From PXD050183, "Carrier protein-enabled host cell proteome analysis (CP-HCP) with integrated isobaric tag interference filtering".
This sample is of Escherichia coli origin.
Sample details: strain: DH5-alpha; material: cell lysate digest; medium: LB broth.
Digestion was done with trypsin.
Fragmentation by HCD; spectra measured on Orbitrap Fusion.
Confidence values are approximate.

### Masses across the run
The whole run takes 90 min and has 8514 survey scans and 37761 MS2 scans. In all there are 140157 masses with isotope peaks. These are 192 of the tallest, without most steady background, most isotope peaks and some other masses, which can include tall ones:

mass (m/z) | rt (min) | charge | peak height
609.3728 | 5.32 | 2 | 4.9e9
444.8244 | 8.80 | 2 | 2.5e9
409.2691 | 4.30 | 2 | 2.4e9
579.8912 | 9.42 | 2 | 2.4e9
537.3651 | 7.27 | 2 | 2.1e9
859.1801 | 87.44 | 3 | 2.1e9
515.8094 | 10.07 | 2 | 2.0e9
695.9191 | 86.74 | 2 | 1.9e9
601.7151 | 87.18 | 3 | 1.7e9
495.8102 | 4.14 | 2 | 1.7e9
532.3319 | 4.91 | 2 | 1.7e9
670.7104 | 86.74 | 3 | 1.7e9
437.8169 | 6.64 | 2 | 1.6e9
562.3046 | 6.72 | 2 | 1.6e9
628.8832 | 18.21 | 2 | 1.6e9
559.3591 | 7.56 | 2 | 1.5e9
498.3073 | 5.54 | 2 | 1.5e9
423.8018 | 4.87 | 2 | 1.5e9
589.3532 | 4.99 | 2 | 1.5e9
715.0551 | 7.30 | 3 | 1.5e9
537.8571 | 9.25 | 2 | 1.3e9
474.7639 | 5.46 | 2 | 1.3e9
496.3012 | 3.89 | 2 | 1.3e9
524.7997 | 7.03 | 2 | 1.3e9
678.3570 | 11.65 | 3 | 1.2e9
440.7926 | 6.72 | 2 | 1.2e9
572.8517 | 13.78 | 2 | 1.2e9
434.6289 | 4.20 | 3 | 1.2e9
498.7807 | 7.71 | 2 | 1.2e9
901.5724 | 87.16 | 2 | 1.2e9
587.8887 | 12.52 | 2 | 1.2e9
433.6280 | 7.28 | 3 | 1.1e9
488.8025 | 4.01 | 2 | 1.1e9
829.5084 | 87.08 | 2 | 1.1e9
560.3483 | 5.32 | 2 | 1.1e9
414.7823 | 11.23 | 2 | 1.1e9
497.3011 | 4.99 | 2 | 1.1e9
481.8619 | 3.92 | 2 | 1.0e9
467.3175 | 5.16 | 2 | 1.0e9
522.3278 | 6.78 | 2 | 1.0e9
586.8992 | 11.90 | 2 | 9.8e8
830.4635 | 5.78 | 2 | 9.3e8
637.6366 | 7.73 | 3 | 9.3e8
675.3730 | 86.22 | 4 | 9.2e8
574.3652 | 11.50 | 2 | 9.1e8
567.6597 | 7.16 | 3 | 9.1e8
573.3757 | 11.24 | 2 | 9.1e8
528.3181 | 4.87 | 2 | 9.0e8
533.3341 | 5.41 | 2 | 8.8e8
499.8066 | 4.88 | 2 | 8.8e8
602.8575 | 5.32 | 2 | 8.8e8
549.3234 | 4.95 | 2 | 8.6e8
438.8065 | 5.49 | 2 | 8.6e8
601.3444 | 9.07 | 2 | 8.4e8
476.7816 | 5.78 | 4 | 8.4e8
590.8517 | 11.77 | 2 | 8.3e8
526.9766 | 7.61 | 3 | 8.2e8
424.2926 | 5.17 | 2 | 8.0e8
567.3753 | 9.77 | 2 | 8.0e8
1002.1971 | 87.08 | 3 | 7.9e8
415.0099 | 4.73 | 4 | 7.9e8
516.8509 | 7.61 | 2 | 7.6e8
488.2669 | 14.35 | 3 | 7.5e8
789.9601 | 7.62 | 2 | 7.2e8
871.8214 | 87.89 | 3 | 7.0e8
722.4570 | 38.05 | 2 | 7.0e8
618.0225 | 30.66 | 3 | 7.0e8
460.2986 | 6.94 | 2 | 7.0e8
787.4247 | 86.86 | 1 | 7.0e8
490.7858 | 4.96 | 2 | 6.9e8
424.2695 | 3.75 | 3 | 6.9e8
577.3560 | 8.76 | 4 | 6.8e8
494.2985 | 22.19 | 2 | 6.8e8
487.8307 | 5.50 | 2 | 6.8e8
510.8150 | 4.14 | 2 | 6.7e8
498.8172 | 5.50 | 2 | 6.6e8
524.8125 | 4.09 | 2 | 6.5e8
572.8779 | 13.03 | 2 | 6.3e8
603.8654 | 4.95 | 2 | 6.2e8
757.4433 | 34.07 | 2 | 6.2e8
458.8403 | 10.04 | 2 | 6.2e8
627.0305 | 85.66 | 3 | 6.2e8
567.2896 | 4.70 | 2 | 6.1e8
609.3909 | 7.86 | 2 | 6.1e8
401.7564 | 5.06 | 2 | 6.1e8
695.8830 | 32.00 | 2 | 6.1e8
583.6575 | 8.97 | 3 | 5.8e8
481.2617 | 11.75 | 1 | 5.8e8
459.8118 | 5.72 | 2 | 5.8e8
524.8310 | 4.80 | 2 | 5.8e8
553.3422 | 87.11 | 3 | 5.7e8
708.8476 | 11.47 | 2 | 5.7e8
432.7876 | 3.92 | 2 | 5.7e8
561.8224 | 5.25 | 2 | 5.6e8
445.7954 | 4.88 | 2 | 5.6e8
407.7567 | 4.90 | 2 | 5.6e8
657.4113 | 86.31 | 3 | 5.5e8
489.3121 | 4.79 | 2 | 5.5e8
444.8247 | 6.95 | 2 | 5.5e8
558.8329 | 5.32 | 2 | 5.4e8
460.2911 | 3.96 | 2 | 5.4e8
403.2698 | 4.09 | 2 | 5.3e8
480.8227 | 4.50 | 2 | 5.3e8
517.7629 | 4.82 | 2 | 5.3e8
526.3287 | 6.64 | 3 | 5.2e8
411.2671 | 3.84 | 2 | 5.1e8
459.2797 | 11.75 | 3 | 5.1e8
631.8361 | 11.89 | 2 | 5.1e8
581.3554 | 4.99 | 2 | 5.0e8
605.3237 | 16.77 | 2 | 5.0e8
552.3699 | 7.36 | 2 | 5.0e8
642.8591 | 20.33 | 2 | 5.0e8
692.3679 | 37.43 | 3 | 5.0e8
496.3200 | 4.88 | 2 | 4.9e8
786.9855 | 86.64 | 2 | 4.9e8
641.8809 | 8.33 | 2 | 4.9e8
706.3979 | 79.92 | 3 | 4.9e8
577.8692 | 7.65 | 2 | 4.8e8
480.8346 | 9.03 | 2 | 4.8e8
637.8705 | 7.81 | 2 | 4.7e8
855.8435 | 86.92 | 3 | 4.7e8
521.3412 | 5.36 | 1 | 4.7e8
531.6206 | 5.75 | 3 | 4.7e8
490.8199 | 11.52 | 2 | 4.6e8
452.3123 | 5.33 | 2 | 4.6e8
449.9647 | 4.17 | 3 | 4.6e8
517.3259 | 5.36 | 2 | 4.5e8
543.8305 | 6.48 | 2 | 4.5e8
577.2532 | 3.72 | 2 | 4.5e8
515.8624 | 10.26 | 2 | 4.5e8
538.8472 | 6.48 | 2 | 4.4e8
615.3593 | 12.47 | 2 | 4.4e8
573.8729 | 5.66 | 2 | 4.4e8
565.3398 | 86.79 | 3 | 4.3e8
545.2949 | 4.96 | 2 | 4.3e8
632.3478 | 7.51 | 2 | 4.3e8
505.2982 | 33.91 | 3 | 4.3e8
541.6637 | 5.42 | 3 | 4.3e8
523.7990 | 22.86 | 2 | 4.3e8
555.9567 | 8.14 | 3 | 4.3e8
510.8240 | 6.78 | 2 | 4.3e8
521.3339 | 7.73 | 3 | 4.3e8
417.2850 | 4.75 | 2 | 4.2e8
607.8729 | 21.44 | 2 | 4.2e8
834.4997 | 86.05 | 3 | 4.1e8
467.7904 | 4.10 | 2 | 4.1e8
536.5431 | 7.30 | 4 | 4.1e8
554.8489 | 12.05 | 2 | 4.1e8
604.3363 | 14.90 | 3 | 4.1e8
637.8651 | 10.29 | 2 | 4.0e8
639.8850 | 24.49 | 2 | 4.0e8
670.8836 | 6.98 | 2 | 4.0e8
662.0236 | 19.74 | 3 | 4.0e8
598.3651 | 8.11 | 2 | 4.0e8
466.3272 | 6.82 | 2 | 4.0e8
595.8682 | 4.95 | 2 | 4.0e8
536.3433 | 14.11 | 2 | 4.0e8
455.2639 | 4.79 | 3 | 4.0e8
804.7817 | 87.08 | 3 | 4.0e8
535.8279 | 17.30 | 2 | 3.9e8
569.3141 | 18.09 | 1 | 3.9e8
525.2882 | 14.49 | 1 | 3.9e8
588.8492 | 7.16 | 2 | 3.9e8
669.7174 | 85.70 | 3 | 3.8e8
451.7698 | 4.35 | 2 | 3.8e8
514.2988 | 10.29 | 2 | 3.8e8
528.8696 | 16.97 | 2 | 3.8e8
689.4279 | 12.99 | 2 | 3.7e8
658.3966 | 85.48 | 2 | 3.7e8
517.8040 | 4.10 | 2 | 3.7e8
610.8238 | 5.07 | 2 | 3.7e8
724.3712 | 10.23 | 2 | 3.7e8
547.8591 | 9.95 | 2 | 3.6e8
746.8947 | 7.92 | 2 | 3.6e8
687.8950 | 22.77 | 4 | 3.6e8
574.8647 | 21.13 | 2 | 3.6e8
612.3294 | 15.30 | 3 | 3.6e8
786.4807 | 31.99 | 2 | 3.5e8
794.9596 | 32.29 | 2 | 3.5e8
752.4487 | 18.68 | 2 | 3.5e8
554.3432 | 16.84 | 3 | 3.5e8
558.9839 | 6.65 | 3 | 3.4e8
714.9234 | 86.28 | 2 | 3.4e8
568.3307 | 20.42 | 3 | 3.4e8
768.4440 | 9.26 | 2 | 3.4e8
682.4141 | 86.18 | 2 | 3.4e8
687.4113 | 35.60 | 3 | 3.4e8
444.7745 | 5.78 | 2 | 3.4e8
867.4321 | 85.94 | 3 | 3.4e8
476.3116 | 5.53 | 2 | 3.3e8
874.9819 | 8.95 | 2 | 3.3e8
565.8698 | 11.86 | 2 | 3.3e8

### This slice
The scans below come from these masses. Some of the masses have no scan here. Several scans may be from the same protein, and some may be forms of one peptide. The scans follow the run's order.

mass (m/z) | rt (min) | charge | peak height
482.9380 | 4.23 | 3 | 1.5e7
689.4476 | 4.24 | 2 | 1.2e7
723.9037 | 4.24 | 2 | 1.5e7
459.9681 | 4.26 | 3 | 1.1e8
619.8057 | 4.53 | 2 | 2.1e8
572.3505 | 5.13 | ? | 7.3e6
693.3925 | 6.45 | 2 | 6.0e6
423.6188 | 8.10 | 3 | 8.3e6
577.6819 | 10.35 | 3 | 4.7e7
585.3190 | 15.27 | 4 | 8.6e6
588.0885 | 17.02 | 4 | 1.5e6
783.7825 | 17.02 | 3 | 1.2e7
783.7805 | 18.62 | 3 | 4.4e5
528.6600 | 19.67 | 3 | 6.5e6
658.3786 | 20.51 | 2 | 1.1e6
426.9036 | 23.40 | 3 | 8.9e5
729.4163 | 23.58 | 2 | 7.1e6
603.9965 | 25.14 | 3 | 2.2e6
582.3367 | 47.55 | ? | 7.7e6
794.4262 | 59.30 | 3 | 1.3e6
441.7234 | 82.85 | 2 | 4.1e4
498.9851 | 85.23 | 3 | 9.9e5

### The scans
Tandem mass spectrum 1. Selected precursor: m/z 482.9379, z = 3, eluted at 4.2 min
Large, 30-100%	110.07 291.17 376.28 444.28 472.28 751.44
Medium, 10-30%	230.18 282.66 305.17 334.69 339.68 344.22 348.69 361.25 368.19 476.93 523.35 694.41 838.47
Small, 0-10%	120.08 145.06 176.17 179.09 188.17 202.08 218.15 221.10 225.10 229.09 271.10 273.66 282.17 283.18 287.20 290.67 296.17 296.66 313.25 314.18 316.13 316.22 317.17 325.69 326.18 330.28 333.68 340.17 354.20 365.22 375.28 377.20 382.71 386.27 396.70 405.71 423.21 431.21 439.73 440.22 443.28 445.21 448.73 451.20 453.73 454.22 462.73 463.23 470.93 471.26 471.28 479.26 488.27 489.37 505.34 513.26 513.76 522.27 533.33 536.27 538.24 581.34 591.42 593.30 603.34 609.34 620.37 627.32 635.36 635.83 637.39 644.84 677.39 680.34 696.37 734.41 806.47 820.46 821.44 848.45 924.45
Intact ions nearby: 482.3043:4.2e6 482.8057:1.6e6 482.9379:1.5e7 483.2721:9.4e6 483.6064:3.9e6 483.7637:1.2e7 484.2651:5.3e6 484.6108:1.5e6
Likeliest peptide: [+229.1629]-GGQHSGGNFK[+229.1629]
Confidence: 0.99
Source protein: Uncharacterized protein YciG (yciG, P21361) (or a close relative)
Interpreted peaks: [(376.28, "y1"), (523.35, "y2"), (637.39, "y3"), (694.41, "y4"), (751.44, "y5"), (838.47, "y6"), (488.27, "y7^2+"), (287.20, "b1"), (344.22, "b2"), (472.28, "b3"), (609.34, "b4"), (305.17, "b4^2+"), (696.37, "b5"), (348.69, "b5^2+"), (377.20, "b6^2+"), (405.71, "b7^2+"), (924.45, "b8"), (462.73, "b8^2+"), (536.27, "b9^2+"), (505.34, "y2-H2O"), (620.37, "y3-NH3"), (677.39, "y4-NH3"), (734.41, "y5-NH3"), (820.46, "y6-H2O"), (821.44, "y6-NH3"), (479.26, "y7-H2O^2+"), (296.17, "b4-H2O^2+"), (296.66, "b4-NH3^2+"), (339.68, "b5-H2O^2+"), (340.17, "b5-NH3^2+"), (368.19, "b6-H2O^2+"), (396.70, "b7-H2O^2+"), (453.73, "b8-H2O^2+"), (454.22, "b8-NH3^2+"), (316.22, "a2"), (444.28, "a3"), (581.34, "a4"), (476.93, "precursor-H2O^3+"), (145.06, "int. SG"), (202.08, "int. SGG"), (225.10, "int. HS"), (229.09, "int. GGN"), (316.13, "int. SGGN"), (110.07, "Imm-H"), (120.08, "Imm-F")]

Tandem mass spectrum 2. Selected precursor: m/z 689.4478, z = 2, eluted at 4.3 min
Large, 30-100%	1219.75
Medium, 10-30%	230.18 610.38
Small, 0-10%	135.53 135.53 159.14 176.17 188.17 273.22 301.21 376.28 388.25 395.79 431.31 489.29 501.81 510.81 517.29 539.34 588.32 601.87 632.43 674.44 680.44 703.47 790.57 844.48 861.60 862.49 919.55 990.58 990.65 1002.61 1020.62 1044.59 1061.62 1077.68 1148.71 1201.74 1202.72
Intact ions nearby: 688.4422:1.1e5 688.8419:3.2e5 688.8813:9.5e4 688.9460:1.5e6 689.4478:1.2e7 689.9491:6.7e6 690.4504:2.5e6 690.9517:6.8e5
Likeliest peptide: [+229.1629]-ASEAGK[+229.1629]K[+229.1629]
Confidence: 0.85
Source protein: Uncharacterized protein YciG (yciG, P21361) (or a close relative)
Interpreted peaks: [(376.28, "y1"), (790.57, "y3"), (861.60, "y4"), (431.31, "y4^2+"), (990.65, "y5"), (1077.68, "y6"), (539.34, "y6^2+"), (301.21, "b1"), (388.25, "b2"), (517.29, "b3"), (588.32, "b4"), (1002.61, "b6"), (501.81, "b6^2+"), (273.22, "a1"), (489.29, "a3"), (680.44, "precursor-H2O^2+")]

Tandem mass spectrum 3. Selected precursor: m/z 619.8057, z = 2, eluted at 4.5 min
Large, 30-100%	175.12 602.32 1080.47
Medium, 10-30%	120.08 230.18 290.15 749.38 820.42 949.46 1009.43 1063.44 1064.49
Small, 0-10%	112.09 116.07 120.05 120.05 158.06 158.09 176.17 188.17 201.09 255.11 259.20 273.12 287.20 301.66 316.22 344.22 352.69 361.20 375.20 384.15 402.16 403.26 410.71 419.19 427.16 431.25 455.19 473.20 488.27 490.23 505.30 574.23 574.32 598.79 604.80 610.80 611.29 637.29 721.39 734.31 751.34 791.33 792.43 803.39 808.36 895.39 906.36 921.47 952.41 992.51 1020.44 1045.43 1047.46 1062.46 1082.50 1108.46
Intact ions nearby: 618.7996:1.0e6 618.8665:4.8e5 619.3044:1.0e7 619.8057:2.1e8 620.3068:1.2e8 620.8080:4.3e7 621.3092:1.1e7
Likeliest peptide: [+229.1629]-GGSGNFAEDR
Confidence: 0.99
Source protein: Uncharacterized protein YciG (yciG, P21361) (or a close relative)
Interpreted peaks: [(175.12, "y1"), (290.15, "y2"), (419.19, "y3"), (490.23, "y4"), (637.29, "y5"), (751.34, "y6"), (808.36, "y7"), (895.39, "y8"), (952.41, "y9"), (749.38, "b6"), (820.42, "b7"), (949.46, "b8"), (1064.49, "b9"), (158.09, "y1-NH3"), (273.12, "y2-NH3"), (402.16, "y3-NH3"), (473.20, "y4-NH3"), (734.31, "y6-NH3"), (791.33, "y7-NH3"), (803.39, "b7-NH3"), (1047.46, "b9-NH3"), (921.47, "a8"), (610.80, "precursor-H2O^2+"), (611.29, "precursor-NH3^2+"), (201.09, "int. AE"), (112.09, "Imm-R-NH3"), (120.08, "Imm-F")]

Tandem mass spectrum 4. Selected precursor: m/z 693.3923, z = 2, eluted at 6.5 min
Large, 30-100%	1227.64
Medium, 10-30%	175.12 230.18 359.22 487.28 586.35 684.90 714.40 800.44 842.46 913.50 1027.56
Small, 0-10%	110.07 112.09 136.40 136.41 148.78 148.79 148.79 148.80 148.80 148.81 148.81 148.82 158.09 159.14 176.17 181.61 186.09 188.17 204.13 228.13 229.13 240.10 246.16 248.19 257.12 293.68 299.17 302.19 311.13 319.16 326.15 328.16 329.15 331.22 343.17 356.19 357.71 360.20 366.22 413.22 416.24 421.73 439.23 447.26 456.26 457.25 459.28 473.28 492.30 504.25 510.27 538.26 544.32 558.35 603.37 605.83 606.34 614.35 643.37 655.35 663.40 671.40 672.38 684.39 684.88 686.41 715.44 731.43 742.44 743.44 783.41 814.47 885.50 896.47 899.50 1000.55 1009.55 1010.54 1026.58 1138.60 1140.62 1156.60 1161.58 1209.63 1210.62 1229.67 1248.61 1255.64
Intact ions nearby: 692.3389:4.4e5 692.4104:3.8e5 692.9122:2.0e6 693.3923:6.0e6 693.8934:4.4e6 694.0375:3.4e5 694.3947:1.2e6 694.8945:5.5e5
Likeliest peptide: [+229.1629]-EQVQQALNAR
Confidence: 0.99
Source protein: Phenylalanine--tRNA ligase alpha subunit (pheS, P67037)
Interpreted peaks: [(175.12, "y1"), (246.16, "y2"), (360.20, "y3"), (473.28, "y4"), (544.32, "y5"), (672.38, "y6"), (800.44, "y7"), (899.50, "y8"), (1027.56, "y9"), (359.22, "b1"), (487.28, "b2"), (586.35, "b3"), (714.40, "b4"), (842.46, "b5"), (913.50, "b6"), (1026.58, "b7"), (1140.62, "b8"), (158.09, "y1-NH3"), (229.13, "y2-NH3"), (343.17, "y3-NH3"), (456.26, "y4-NH3"), (655.35, "y6-NH3"), (783.41, "y7-NH3"), (1010.54, "y9-NH3"), (896.47, "b6-NH3"), (1009.55, "b7-NH3"), (459.28, "a2"), (558.35, "a3"), (814.47, "a5"), (885.50, "a6"), (684.39, "precursor-H2O^2+"), (684.88, "precursor-NH3^2+"), (186.09, "int. NA"), (228.13, "int. QV"), (257.12, "int. QQ"), (299.17, "int. ALN"), (328.16, "int. QQA"), (356.19, "int. QVQ"), (112.09, "Imm-R-NH3")]

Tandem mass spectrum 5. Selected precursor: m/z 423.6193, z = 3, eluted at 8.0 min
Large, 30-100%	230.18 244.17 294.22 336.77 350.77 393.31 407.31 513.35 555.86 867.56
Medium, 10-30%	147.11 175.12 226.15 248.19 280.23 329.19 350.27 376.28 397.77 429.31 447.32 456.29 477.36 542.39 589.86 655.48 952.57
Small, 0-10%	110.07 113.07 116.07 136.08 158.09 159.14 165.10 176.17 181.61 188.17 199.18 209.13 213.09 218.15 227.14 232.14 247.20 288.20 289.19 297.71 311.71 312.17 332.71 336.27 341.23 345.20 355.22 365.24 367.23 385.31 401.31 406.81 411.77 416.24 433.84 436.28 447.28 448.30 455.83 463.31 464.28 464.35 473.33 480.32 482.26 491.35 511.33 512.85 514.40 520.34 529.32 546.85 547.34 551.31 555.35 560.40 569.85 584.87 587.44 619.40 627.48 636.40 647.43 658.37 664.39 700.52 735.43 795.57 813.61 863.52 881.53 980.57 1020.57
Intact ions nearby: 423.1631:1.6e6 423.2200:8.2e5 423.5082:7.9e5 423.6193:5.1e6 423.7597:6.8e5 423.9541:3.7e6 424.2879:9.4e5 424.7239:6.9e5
Likeliest peptide: no peptide assigned

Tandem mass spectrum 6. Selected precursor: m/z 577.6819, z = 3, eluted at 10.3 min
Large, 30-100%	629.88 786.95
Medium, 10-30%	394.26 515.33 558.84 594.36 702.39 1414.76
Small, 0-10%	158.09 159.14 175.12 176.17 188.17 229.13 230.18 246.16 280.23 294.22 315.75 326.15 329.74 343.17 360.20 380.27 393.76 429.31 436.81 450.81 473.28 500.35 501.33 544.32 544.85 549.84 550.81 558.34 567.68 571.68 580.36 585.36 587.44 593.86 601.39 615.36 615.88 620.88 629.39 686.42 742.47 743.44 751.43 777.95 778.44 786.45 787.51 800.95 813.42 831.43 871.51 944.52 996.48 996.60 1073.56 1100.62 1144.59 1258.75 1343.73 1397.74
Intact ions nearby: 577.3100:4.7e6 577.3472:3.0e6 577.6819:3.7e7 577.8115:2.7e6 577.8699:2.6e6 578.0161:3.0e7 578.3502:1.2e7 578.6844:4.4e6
Likeliest peptide: [+229.1629]-K[+229.1629]AELESAALNAR
Confidence: 0.99
Source protein: Phenylalanine--tRNA ligase alpha subunit (pheS, P67037)
Interpreted peaks: [(175.12, "y1"), (246.16, "y2"), (360.20, "y3"), (473.28, "y4"), (544.32, "y5"), (615.36, "y6"), (702.39, "y7"), (831.43, "y8"), (944.52, "y9"), (1073.56, "y10"), (1144.59, "y11"), (787.51, "b3"), (450.81, "b4^2+"), (515.33, "b5^2+"), (558.84, "b6^2+"), (594.36, "b7^2+"), (1258.75, "b8"), (629.88, "b8^2+"), (686.42, "b9^2+"), (743.44, "b10^2+"), (158.09, "y1-NH3"), (229.13, "y2-NH3"), (343.17, "y3-NH3"), (813.42, "y8-H2O"), (549.84, "b6-H2O^2+"), (585.36, "b7-H2O^2+"), (620.88, "b8-H2O^2+"), (571.68, "precursor-H2O^3+")]

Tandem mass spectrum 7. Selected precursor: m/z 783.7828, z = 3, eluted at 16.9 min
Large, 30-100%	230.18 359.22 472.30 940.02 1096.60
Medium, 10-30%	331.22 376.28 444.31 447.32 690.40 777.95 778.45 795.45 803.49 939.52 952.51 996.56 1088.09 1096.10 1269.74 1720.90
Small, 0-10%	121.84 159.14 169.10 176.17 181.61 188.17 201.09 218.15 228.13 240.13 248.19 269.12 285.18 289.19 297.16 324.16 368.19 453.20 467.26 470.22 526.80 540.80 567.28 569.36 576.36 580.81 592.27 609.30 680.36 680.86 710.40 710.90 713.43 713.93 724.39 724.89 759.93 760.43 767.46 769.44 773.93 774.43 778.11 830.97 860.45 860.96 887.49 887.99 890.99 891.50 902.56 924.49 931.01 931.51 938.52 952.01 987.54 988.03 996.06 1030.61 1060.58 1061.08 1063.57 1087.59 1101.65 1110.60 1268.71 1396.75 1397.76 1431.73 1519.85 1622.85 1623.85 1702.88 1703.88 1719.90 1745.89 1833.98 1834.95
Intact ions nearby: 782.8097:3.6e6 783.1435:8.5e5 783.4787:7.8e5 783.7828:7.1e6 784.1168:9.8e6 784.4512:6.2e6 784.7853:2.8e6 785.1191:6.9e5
Likeliest peptide: [+229.1629]-ELPPEERPAAGAVINEAK[+229.1629]
Confidence: 0.99
Source protein: Phenylalanine--tRNA ligase alpha subunit (pheS, P67037)
Interpreted peaks: [(376.28, "y1"), (447.32, "y2"), (576.36, "y3"), (690.40, "y4"), (803.49, "y5"), (902.56, "y6"), (1030.61, "y8"), (1101.65, "y9"), (1269.74, "y11"), (713.43, "y12^2+"), (777.95, "y13^2+"), (890.99, "y15^2+"), (939.52, "y16^2+"), (996.06, "y17^2+"), (359.22, "b1"), (472.30, "b2"), (569.36, "b3"), (795.45, "b5"), (924.49, "b6"), (540.80, "b7^2+"), (724.39, "b12^2+"), (773.93, "b13^2+"), (887.49, "b15^2+"), (952.01, "b16^2+"), (987.54, "b17^2+"), (769.44, "y13-NH3^2+"), (931.01, "y16-NH3^2+"), (1063.57, "b7-NH3"), (580.81, "b8-NH3^2+"), (680.36, "b11-NH3^2+"), (331.22, "a1"), (444.31, "a2"), (767.46, "a5"), (778.11, "precursor-NH3^3+"), (169.10, "int. PA"), (201.09, "int. EA"), (228.13, "int. IN"), (240.13, "int. PAA"), (297.16, "int. PAAG"), (324.16, "int. PPE"), (368.19, "int. PAAGA"), (453.20, "int. PPEE"), (467.26, "int. PAAGAV"), (609.30, "int. PPEER"), (680.86, "b11-NH3^2+ iso1"), (713.93, "y12^2+ iso1"), (724.89, "b12^2+ iso1"), (774.43, "b13^2+ iso1"), (891.50, "y15^2+ iso1"), (931.51, "y16-NH3^2+ iso1")]

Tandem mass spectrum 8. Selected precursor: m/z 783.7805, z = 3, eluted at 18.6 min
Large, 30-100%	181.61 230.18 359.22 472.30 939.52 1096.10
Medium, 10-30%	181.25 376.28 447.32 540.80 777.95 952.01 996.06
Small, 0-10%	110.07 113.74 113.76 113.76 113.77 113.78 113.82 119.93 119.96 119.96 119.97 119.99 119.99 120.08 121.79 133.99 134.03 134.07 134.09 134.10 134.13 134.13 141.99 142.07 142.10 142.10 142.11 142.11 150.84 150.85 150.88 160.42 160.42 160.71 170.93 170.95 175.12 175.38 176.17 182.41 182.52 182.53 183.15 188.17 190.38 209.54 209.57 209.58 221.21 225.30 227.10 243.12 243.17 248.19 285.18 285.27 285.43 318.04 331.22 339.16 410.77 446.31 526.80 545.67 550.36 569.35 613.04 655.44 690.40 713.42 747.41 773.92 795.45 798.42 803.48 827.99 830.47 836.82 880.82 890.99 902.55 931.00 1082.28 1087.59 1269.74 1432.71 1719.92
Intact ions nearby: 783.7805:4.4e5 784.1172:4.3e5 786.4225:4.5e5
Same precursor as scan 7, but 2 min later. Shared peaks include that scan's y5, y6, y11, y12^2+, y13^2+, y15^2+, y16^2+ and y17^2+.
Likeliest peptide: [+229.1629]-ELPPEERPAAGAVINEAK[+229.1629]
Confidence: 0.99
Source protein: Phenylalanine--tRNA ligase alpha subunit (pheS, P67037)
Interpreted peaks: [(376.28, "y1"), (447.32, "y2"), (690.40, "y4"), (803.48, "y5"), (902.55, "y6"), (1269.74, "y11"), (713.42, "y12^2+"), (777.95, "y13^2+"), (890.99, "y15^2+"), (939.52, "y16^2+"), (996.06, "y17^2+"), (359.22, "b1"), (472.30, "b2"), (569.35, "b3"), (795.45, "b5"), (540.80, "b7^2+"), (773.92, "b13^2+"), (830.47, "b14^2+"), (952.01, "b16^2+"), (931.00, "y16-NH3^2+"), (331.22, "a1")]

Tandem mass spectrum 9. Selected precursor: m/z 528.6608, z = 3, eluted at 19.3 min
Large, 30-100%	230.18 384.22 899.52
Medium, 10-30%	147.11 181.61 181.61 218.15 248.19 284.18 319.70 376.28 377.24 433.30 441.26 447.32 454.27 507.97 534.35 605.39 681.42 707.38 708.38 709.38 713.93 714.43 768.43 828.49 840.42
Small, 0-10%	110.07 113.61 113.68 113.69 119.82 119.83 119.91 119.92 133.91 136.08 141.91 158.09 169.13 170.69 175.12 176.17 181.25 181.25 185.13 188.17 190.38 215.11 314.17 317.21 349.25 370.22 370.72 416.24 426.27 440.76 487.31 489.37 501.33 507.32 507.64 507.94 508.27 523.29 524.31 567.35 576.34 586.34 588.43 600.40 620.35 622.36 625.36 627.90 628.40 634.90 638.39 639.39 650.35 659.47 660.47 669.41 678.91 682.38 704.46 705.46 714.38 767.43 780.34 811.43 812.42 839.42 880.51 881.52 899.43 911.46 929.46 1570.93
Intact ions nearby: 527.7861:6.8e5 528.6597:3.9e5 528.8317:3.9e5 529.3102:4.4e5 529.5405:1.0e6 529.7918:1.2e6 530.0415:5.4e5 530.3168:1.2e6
Likeliest peptide: [+229.1629]-SHLAELVASAK[+229.1629]
Confidence: 0.99
Source protein: Phenylalanine--tRNA ligase alpha subunit (pheS, P67037)
Interpreted peaks: [(376.28, "y1"), (447.32, "y2"), (534.35, "y3"), (605.39, "y4"), (704.46, "y5"), (317.21, "b1"), (454.27, "b2"), (567.35, "b3"), (284.18, "b3^2+"), (638.39, "b4"), (319.70, "b4^2+"), (767.43, "b5"), (384.22, "b5^2+"), (880.51, "b6"), (440.76, "b6^2+"), (426.27, "a2"), (110.07, "Imm-H")]

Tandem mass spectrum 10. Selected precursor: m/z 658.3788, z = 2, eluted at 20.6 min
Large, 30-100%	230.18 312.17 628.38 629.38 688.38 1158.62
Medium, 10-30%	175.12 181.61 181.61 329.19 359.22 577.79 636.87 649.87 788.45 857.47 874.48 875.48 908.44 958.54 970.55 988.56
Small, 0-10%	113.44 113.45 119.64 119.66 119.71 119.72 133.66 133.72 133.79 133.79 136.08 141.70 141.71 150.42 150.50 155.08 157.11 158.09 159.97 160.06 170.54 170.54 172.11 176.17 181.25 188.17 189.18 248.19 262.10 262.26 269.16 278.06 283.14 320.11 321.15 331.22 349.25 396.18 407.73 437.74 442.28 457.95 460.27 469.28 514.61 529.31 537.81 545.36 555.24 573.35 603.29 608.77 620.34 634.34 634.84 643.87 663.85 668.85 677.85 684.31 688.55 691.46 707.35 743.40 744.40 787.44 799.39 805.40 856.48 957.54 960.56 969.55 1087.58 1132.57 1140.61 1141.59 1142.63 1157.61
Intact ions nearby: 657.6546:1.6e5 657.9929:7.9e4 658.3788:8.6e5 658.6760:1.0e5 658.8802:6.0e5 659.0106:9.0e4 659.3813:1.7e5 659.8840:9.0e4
Likeliest peptide: [+229.1629]-ETIDVSLPGR
Confidence: 0.99
Source protein: Phenylalanine--tRNA ligase alpha subunit (pheS, P67037)
Interpreted peaks: [(175.12, "y1"), (329.19, "y3"), (442.28, "y4"), (529.31, "y5"), (628.38, "y6"), (743.40, "y7"), (856.48, "y8"), (957.54, "y9"), (359.22, "b1"), (460.27, "b2"), (573.35, "b3"), (688.38, "b4"), (787.44, "b5"), (874.48, "b6"), (157.11, "y1-H2O"), (158.09, "y1-NH3"), (312.17, "y3-NH3"), (969.55, "b7-H2O"), (331.22, "a1"), (545.36, "a3"), (649.87, "precursor-NH3^2+")]

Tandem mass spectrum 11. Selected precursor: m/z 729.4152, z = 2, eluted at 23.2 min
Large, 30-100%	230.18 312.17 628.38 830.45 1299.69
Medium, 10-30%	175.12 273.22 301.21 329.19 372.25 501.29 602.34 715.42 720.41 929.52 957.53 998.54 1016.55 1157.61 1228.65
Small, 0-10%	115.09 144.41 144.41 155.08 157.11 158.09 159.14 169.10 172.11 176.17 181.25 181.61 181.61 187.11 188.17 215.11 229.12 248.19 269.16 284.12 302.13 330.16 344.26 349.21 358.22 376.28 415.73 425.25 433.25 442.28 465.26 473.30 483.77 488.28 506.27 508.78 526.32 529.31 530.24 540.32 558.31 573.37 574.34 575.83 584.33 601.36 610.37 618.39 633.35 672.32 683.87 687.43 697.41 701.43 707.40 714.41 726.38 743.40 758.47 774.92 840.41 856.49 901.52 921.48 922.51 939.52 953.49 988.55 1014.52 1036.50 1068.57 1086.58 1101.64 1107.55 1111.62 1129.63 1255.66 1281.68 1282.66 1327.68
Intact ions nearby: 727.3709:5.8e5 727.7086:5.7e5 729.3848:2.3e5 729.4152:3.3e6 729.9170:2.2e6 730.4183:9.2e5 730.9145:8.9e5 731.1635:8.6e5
Compared with scan 10, the neutral mass is about 142.07 Da heavier. The peaks in common include scan 10's y1, y3, y4, y5, y6, y7, y8 and y9. Shifted by that mass: scan 10's b2 to 602.34 (b4 here), b3 to 715.42 (b5 here), b4 to 830.45 (b6 here), b5 to 929.52 (b7 here), b6 to 1016.55 (b8 here).
Likeliest peptide: [+229.1629]-AAETIDVSLPGR
Confidence: 0.99
Source protein: Phenylalanine--tRNA ligase alpha subunit (pheS, P67037)
Interpreted peaks: [(175.12, "y1"), (329.19, "y3"), (442.28, "y4"), (529.31, "y5"), (628.38, "y6"), (743.40, "y7"), (856.49, "y8"), (957.53, "y9"), (1086.58, "y10"), (1157.61, "y11"), (602.34, "b4"), (715.42, "b5"), (830.45, "b6"), (929.52, "b7"), (1016.55, "b8"), (1129.63, "b9"), (157.11, "y1-H2O"), (158.09, "y1-NH3"), (215.11, "y2-NH3"), (312.17, "y3-NH3"), (425.25, "y4-NH3"), (610.37, "y6-H2O"), (726.38, "y7-NH3"), (939.52, "y9-H2O"), (1068.57, "y10-H2O"), (584.33, "b4-H2O"), (697.41, "b5-H2O"), (998.54, "b8-H2O"), (1111.62, "b9-H2O"), (901.52, "a7"), (988.55, "a8"), (1101.64, "a9"), (720.41, "precursor-H2O^2+"), (155.08, "int. PG"), (169.10, "int. VS-H2O"), (187.11, "int. VS"), (229.12, "int. ID"), (284.12, "int. AET-H2O"), (302.13, "int. AET"), (330.16, "int. TID")]

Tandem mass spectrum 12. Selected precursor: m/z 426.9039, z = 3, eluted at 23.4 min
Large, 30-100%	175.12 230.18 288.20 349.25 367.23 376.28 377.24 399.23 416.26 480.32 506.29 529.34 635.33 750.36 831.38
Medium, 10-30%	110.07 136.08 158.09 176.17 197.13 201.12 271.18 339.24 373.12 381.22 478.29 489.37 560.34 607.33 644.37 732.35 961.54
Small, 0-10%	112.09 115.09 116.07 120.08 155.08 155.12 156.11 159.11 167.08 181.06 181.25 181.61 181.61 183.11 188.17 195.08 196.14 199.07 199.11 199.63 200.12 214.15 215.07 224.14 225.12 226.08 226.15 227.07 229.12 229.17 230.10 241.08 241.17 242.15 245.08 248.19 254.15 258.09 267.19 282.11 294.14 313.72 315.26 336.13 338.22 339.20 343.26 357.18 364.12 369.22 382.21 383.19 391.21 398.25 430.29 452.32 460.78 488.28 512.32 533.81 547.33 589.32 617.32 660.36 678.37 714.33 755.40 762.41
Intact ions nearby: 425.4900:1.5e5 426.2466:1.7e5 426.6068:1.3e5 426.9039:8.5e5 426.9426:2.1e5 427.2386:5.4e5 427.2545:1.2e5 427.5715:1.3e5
Likeliest peptide: [+229.1629]-FEEDLQIR
Confidence: 0.99
Source protein: Phenylalanine--tRNA ligase alpha subunit (pheS, P67037)
Interpreted peaks: [(175.12, "y1"), (288.20, "y2"), (416.26, "y3"), (529.34, "y4"), (644.37, "y5"), (635.33, "b3"), (750.36, "b4"), (158.09, "y1-NH3"), (271.18, "y2-NH3"), (398.25, "y3-H2O"), (399.23, "y3-NH3"), (200.12, "y3-NH3^2+"), (512.32, "y4-NH3"), (755.40, "y6-H2O"), (617.32, "b3-H2O"), (732.35, "b4-H2O"), (607.33, "a3"), (201.12, "int. DL-CO"), (214.15, "int. LQ-CO"), (227.07, "int. ED-H2O"), (229.12, "int. DL"), (242.15, "int. LQ"), (245.08, "int. ED"), (357.18, "int. DLQ"), (112.09, "Imm-R-NH3"), (120.08, "Imm-F")]

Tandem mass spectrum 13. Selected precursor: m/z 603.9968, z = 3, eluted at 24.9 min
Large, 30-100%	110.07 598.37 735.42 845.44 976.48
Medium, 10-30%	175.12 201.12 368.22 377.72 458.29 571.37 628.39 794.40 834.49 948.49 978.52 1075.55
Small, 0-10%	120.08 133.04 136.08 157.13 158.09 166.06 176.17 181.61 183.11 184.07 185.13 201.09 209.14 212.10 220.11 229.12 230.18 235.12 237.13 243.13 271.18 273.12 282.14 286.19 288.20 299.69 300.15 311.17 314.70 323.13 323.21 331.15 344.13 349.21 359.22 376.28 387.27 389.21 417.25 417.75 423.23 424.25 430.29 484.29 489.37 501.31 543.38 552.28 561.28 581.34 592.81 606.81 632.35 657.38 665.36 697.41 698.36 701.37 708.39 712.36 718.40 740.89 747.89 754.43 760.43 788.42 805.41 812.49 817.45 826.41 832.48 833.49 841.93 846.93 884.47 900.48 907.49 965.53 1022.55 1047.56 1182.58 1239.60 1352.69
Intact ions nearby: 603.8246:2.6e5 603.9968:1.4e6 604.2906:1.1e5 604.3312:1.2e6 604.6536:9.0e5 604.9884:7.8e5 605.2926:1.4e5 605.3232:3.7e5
Likeliest peptide: [+229.1629]-EVLGC[+57.0215]GMVHPNVLR
Confidence: 0.99
Source protein: Phenylalanine--tRNA ligase alpha subunit (pheS, P67037)
Interpreted peaks: [(175.12, "y1"), (288.20, "y2"), (387.27, "y3"), (501.31, "y4"), (598.37, "y5"), (299.69, "y5^2+"), (735.42, "y6"), (368.22, "y6^2+"), (834.49, "y7"), (417.75, "y7^2+"), (965.53, "y8"), (1022.55, "y9"), (1182.58, "y10"), (1239.60, "y11"), (1352.69, "y12"), (359.22, "b1"), (458.29, "b2"), (571.37, "b3"), (628.39, "b4"), (788.42, "b5"), (845.44, "b6"), (976.48, "b7"), (1075.55, "b8"), (606.81, "b9^2+"), (712.36, "b11^2+"), (158.09, "y1-NH3"), (271.18, "y2-NH3"), (484.29, "y4-NH3"), (581.34, "y5-NH3"), (718.40, "y6-NH3"), (430.29, "a2"), (543.38, "a3"), (760.43, "a5"), (948.49, "a7"), (1047.56, "a8"), (209.14, "int. VH-CO"), (212.10, "int. PN"), (235.12, "int. HP"), (237.13, "int. VH"), (311.17, "int. PNV"), (424.25, "int. PNVL"), (110.07, "Imm-H"), (133.04, "Imm-C(cam)")]

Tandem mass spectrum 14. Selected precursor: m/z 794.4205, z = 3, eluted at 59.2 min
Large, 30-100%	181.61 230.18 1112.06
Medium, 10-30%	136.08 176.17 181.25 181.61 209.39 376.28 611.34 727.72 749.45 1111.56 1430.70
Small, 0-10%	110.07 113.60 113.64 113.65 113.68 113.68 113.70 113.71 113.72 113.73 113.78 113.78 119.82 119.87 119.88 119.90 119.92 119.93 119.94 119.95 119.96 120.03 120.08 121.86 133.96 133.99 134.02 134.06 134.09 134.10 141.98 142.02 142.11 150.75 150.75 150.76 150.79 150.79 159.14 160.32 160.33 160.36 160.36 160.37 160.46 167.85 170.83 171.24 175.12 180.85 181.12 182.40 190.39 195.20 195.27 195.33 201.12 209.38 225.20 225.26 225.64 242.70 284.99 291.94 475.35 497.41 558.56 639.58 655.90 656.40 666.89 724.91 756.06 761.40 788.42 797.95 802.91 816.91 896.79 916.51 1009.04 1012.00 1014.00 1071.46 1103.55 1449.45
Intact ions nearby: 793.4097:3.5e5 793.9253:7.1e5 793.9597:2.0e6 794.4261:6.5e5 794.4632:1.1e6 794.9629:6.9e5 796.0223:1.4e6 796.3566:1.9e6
Likeliest peptide: not identified

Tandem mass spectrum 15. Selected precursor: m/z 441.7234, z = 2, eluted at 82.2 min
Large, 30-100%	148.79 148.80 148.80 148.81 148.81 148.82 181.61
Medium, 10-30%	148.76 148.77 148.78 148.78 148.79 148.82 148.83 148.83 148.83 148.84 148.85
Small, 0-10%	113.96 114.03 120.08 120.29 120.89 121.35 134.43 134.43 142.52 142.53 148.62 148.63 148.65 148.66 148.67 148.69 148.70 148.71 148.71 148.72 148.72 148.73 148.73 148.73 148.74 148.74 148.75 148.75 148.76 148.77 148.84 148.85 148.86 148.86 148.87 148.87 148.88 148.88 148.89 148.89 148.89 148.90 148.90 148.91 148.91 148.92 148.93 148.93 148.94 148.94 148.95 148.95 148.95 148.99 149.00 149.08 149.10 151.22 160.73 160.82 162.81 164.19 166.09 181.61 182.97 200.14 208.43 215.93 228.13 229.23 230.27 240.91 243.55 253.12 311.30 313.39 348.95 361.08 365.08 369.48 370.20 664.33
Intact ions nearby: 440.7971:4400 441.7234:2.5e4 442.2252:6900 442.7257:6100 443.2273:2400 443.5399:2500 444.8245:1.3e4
Likeliest peptide: unidentified

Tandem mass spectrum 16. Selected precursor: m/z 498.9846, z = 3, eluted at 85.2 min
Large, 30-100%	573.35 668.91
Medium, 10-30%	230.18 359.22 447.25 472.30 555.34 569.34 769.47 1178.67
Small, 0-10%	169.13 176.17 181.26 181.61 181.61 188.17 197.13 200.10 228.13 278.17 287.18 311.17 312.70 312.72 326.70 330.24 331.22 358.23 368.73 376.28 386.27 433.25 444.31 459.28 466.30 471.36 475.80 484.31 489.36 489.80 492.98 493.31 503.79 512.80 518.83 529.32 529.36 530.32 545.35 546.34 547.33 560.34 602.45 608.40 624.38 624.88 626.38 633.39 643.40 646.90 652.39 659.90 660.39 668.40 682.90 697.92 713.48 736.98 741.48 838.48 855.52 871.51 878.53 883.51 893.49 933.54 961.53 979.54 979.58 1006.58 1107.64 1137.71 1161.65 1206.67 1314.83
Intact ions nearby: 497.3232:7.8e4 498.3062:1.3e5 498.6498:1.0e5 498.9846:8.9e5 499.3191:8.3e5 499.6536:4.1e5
Likeliest peptide: unknown

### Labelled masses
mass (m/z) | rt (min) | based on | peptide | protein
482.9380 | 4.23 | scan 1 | [+229.1629]-GGQHSGGNFK[+229.1629] | yciG (or a close relative)
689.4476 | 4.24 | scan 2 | [+229.1629]-ASEAGK[+229.1629]K[+229.1629] | yciG (or a close relative)
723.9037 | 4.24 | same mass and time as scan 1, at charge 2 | [+229.1629]-GGQHSGGNFK[+229.1629] | yciG (or a close relative)
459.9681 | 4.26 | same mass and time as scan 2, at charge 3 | [+229.1629]-ASEAGK[+229.1629]K[+229.1629] | yciG (or a close relative)
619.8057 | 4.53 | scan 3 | [+229.1629]-GGSGNFAEDR | yciG (or a close relative)
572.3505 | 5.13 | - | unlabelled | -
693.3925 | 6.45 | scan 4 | [+229.1629]-EQVQQALNAR | pheS
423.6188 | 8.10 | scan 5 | unlabelled | -
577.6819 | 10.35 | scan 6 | [+229.1629]-K[+229.1629]AELESAALNAR | pheS
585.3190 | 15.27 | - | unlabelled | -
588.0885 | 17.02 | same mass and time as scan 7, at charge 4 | [+229.1629]-ELPPEERPAAGAVINEAK[+229.1629] | pheS
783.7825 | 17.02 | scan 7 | [+229.1629]-ELPPEERPAAGAVINEAK[+229.1629] | pheS
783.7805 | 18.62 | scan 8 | [+229.1629]-ELPPEERPAAGAVINEAK[+229.1629] | pheS
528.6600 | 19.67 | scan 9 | [+229.1629]-SHLAELVASAK[+229.1629] | pheS
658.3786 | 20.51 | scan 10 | [+229.1629]-ETIDVSLPGR | pheS
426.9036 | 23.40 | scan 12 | [+229.1629]-FEEDLQIR | pheS
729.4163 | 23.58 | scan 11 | [+229.1629]-AAETIDVSLPGR | pheS
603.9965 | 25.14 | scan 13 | [+229.1629]-EVLGC[+57.0215]GMVHPNVLR | pheS
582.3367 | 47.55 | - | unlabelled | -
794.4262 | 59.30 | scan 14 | unlabelled | -
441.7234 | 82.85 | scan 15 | unlabelled | -
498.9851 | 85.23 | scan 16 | unlabelled | -

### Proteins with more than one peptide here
- Scans 1, 2 and 3: 3 peptides of Uncharacterized protein YciG (yciG, P21361). These scans cover residues 6-15, 25-34 and 40-46 of its 59 residues. Each could also come from a close relative.
- Scans 4, 6, 7, 8, 9, 10, 11, 12 and 13: 8 peptides of Phenylalanine--tRNA ligase alpha subunit (pheS, P67037). These scans cover residues 2-12, 47-86, 88-99, 235-242 and 268-281 of its 327 residues.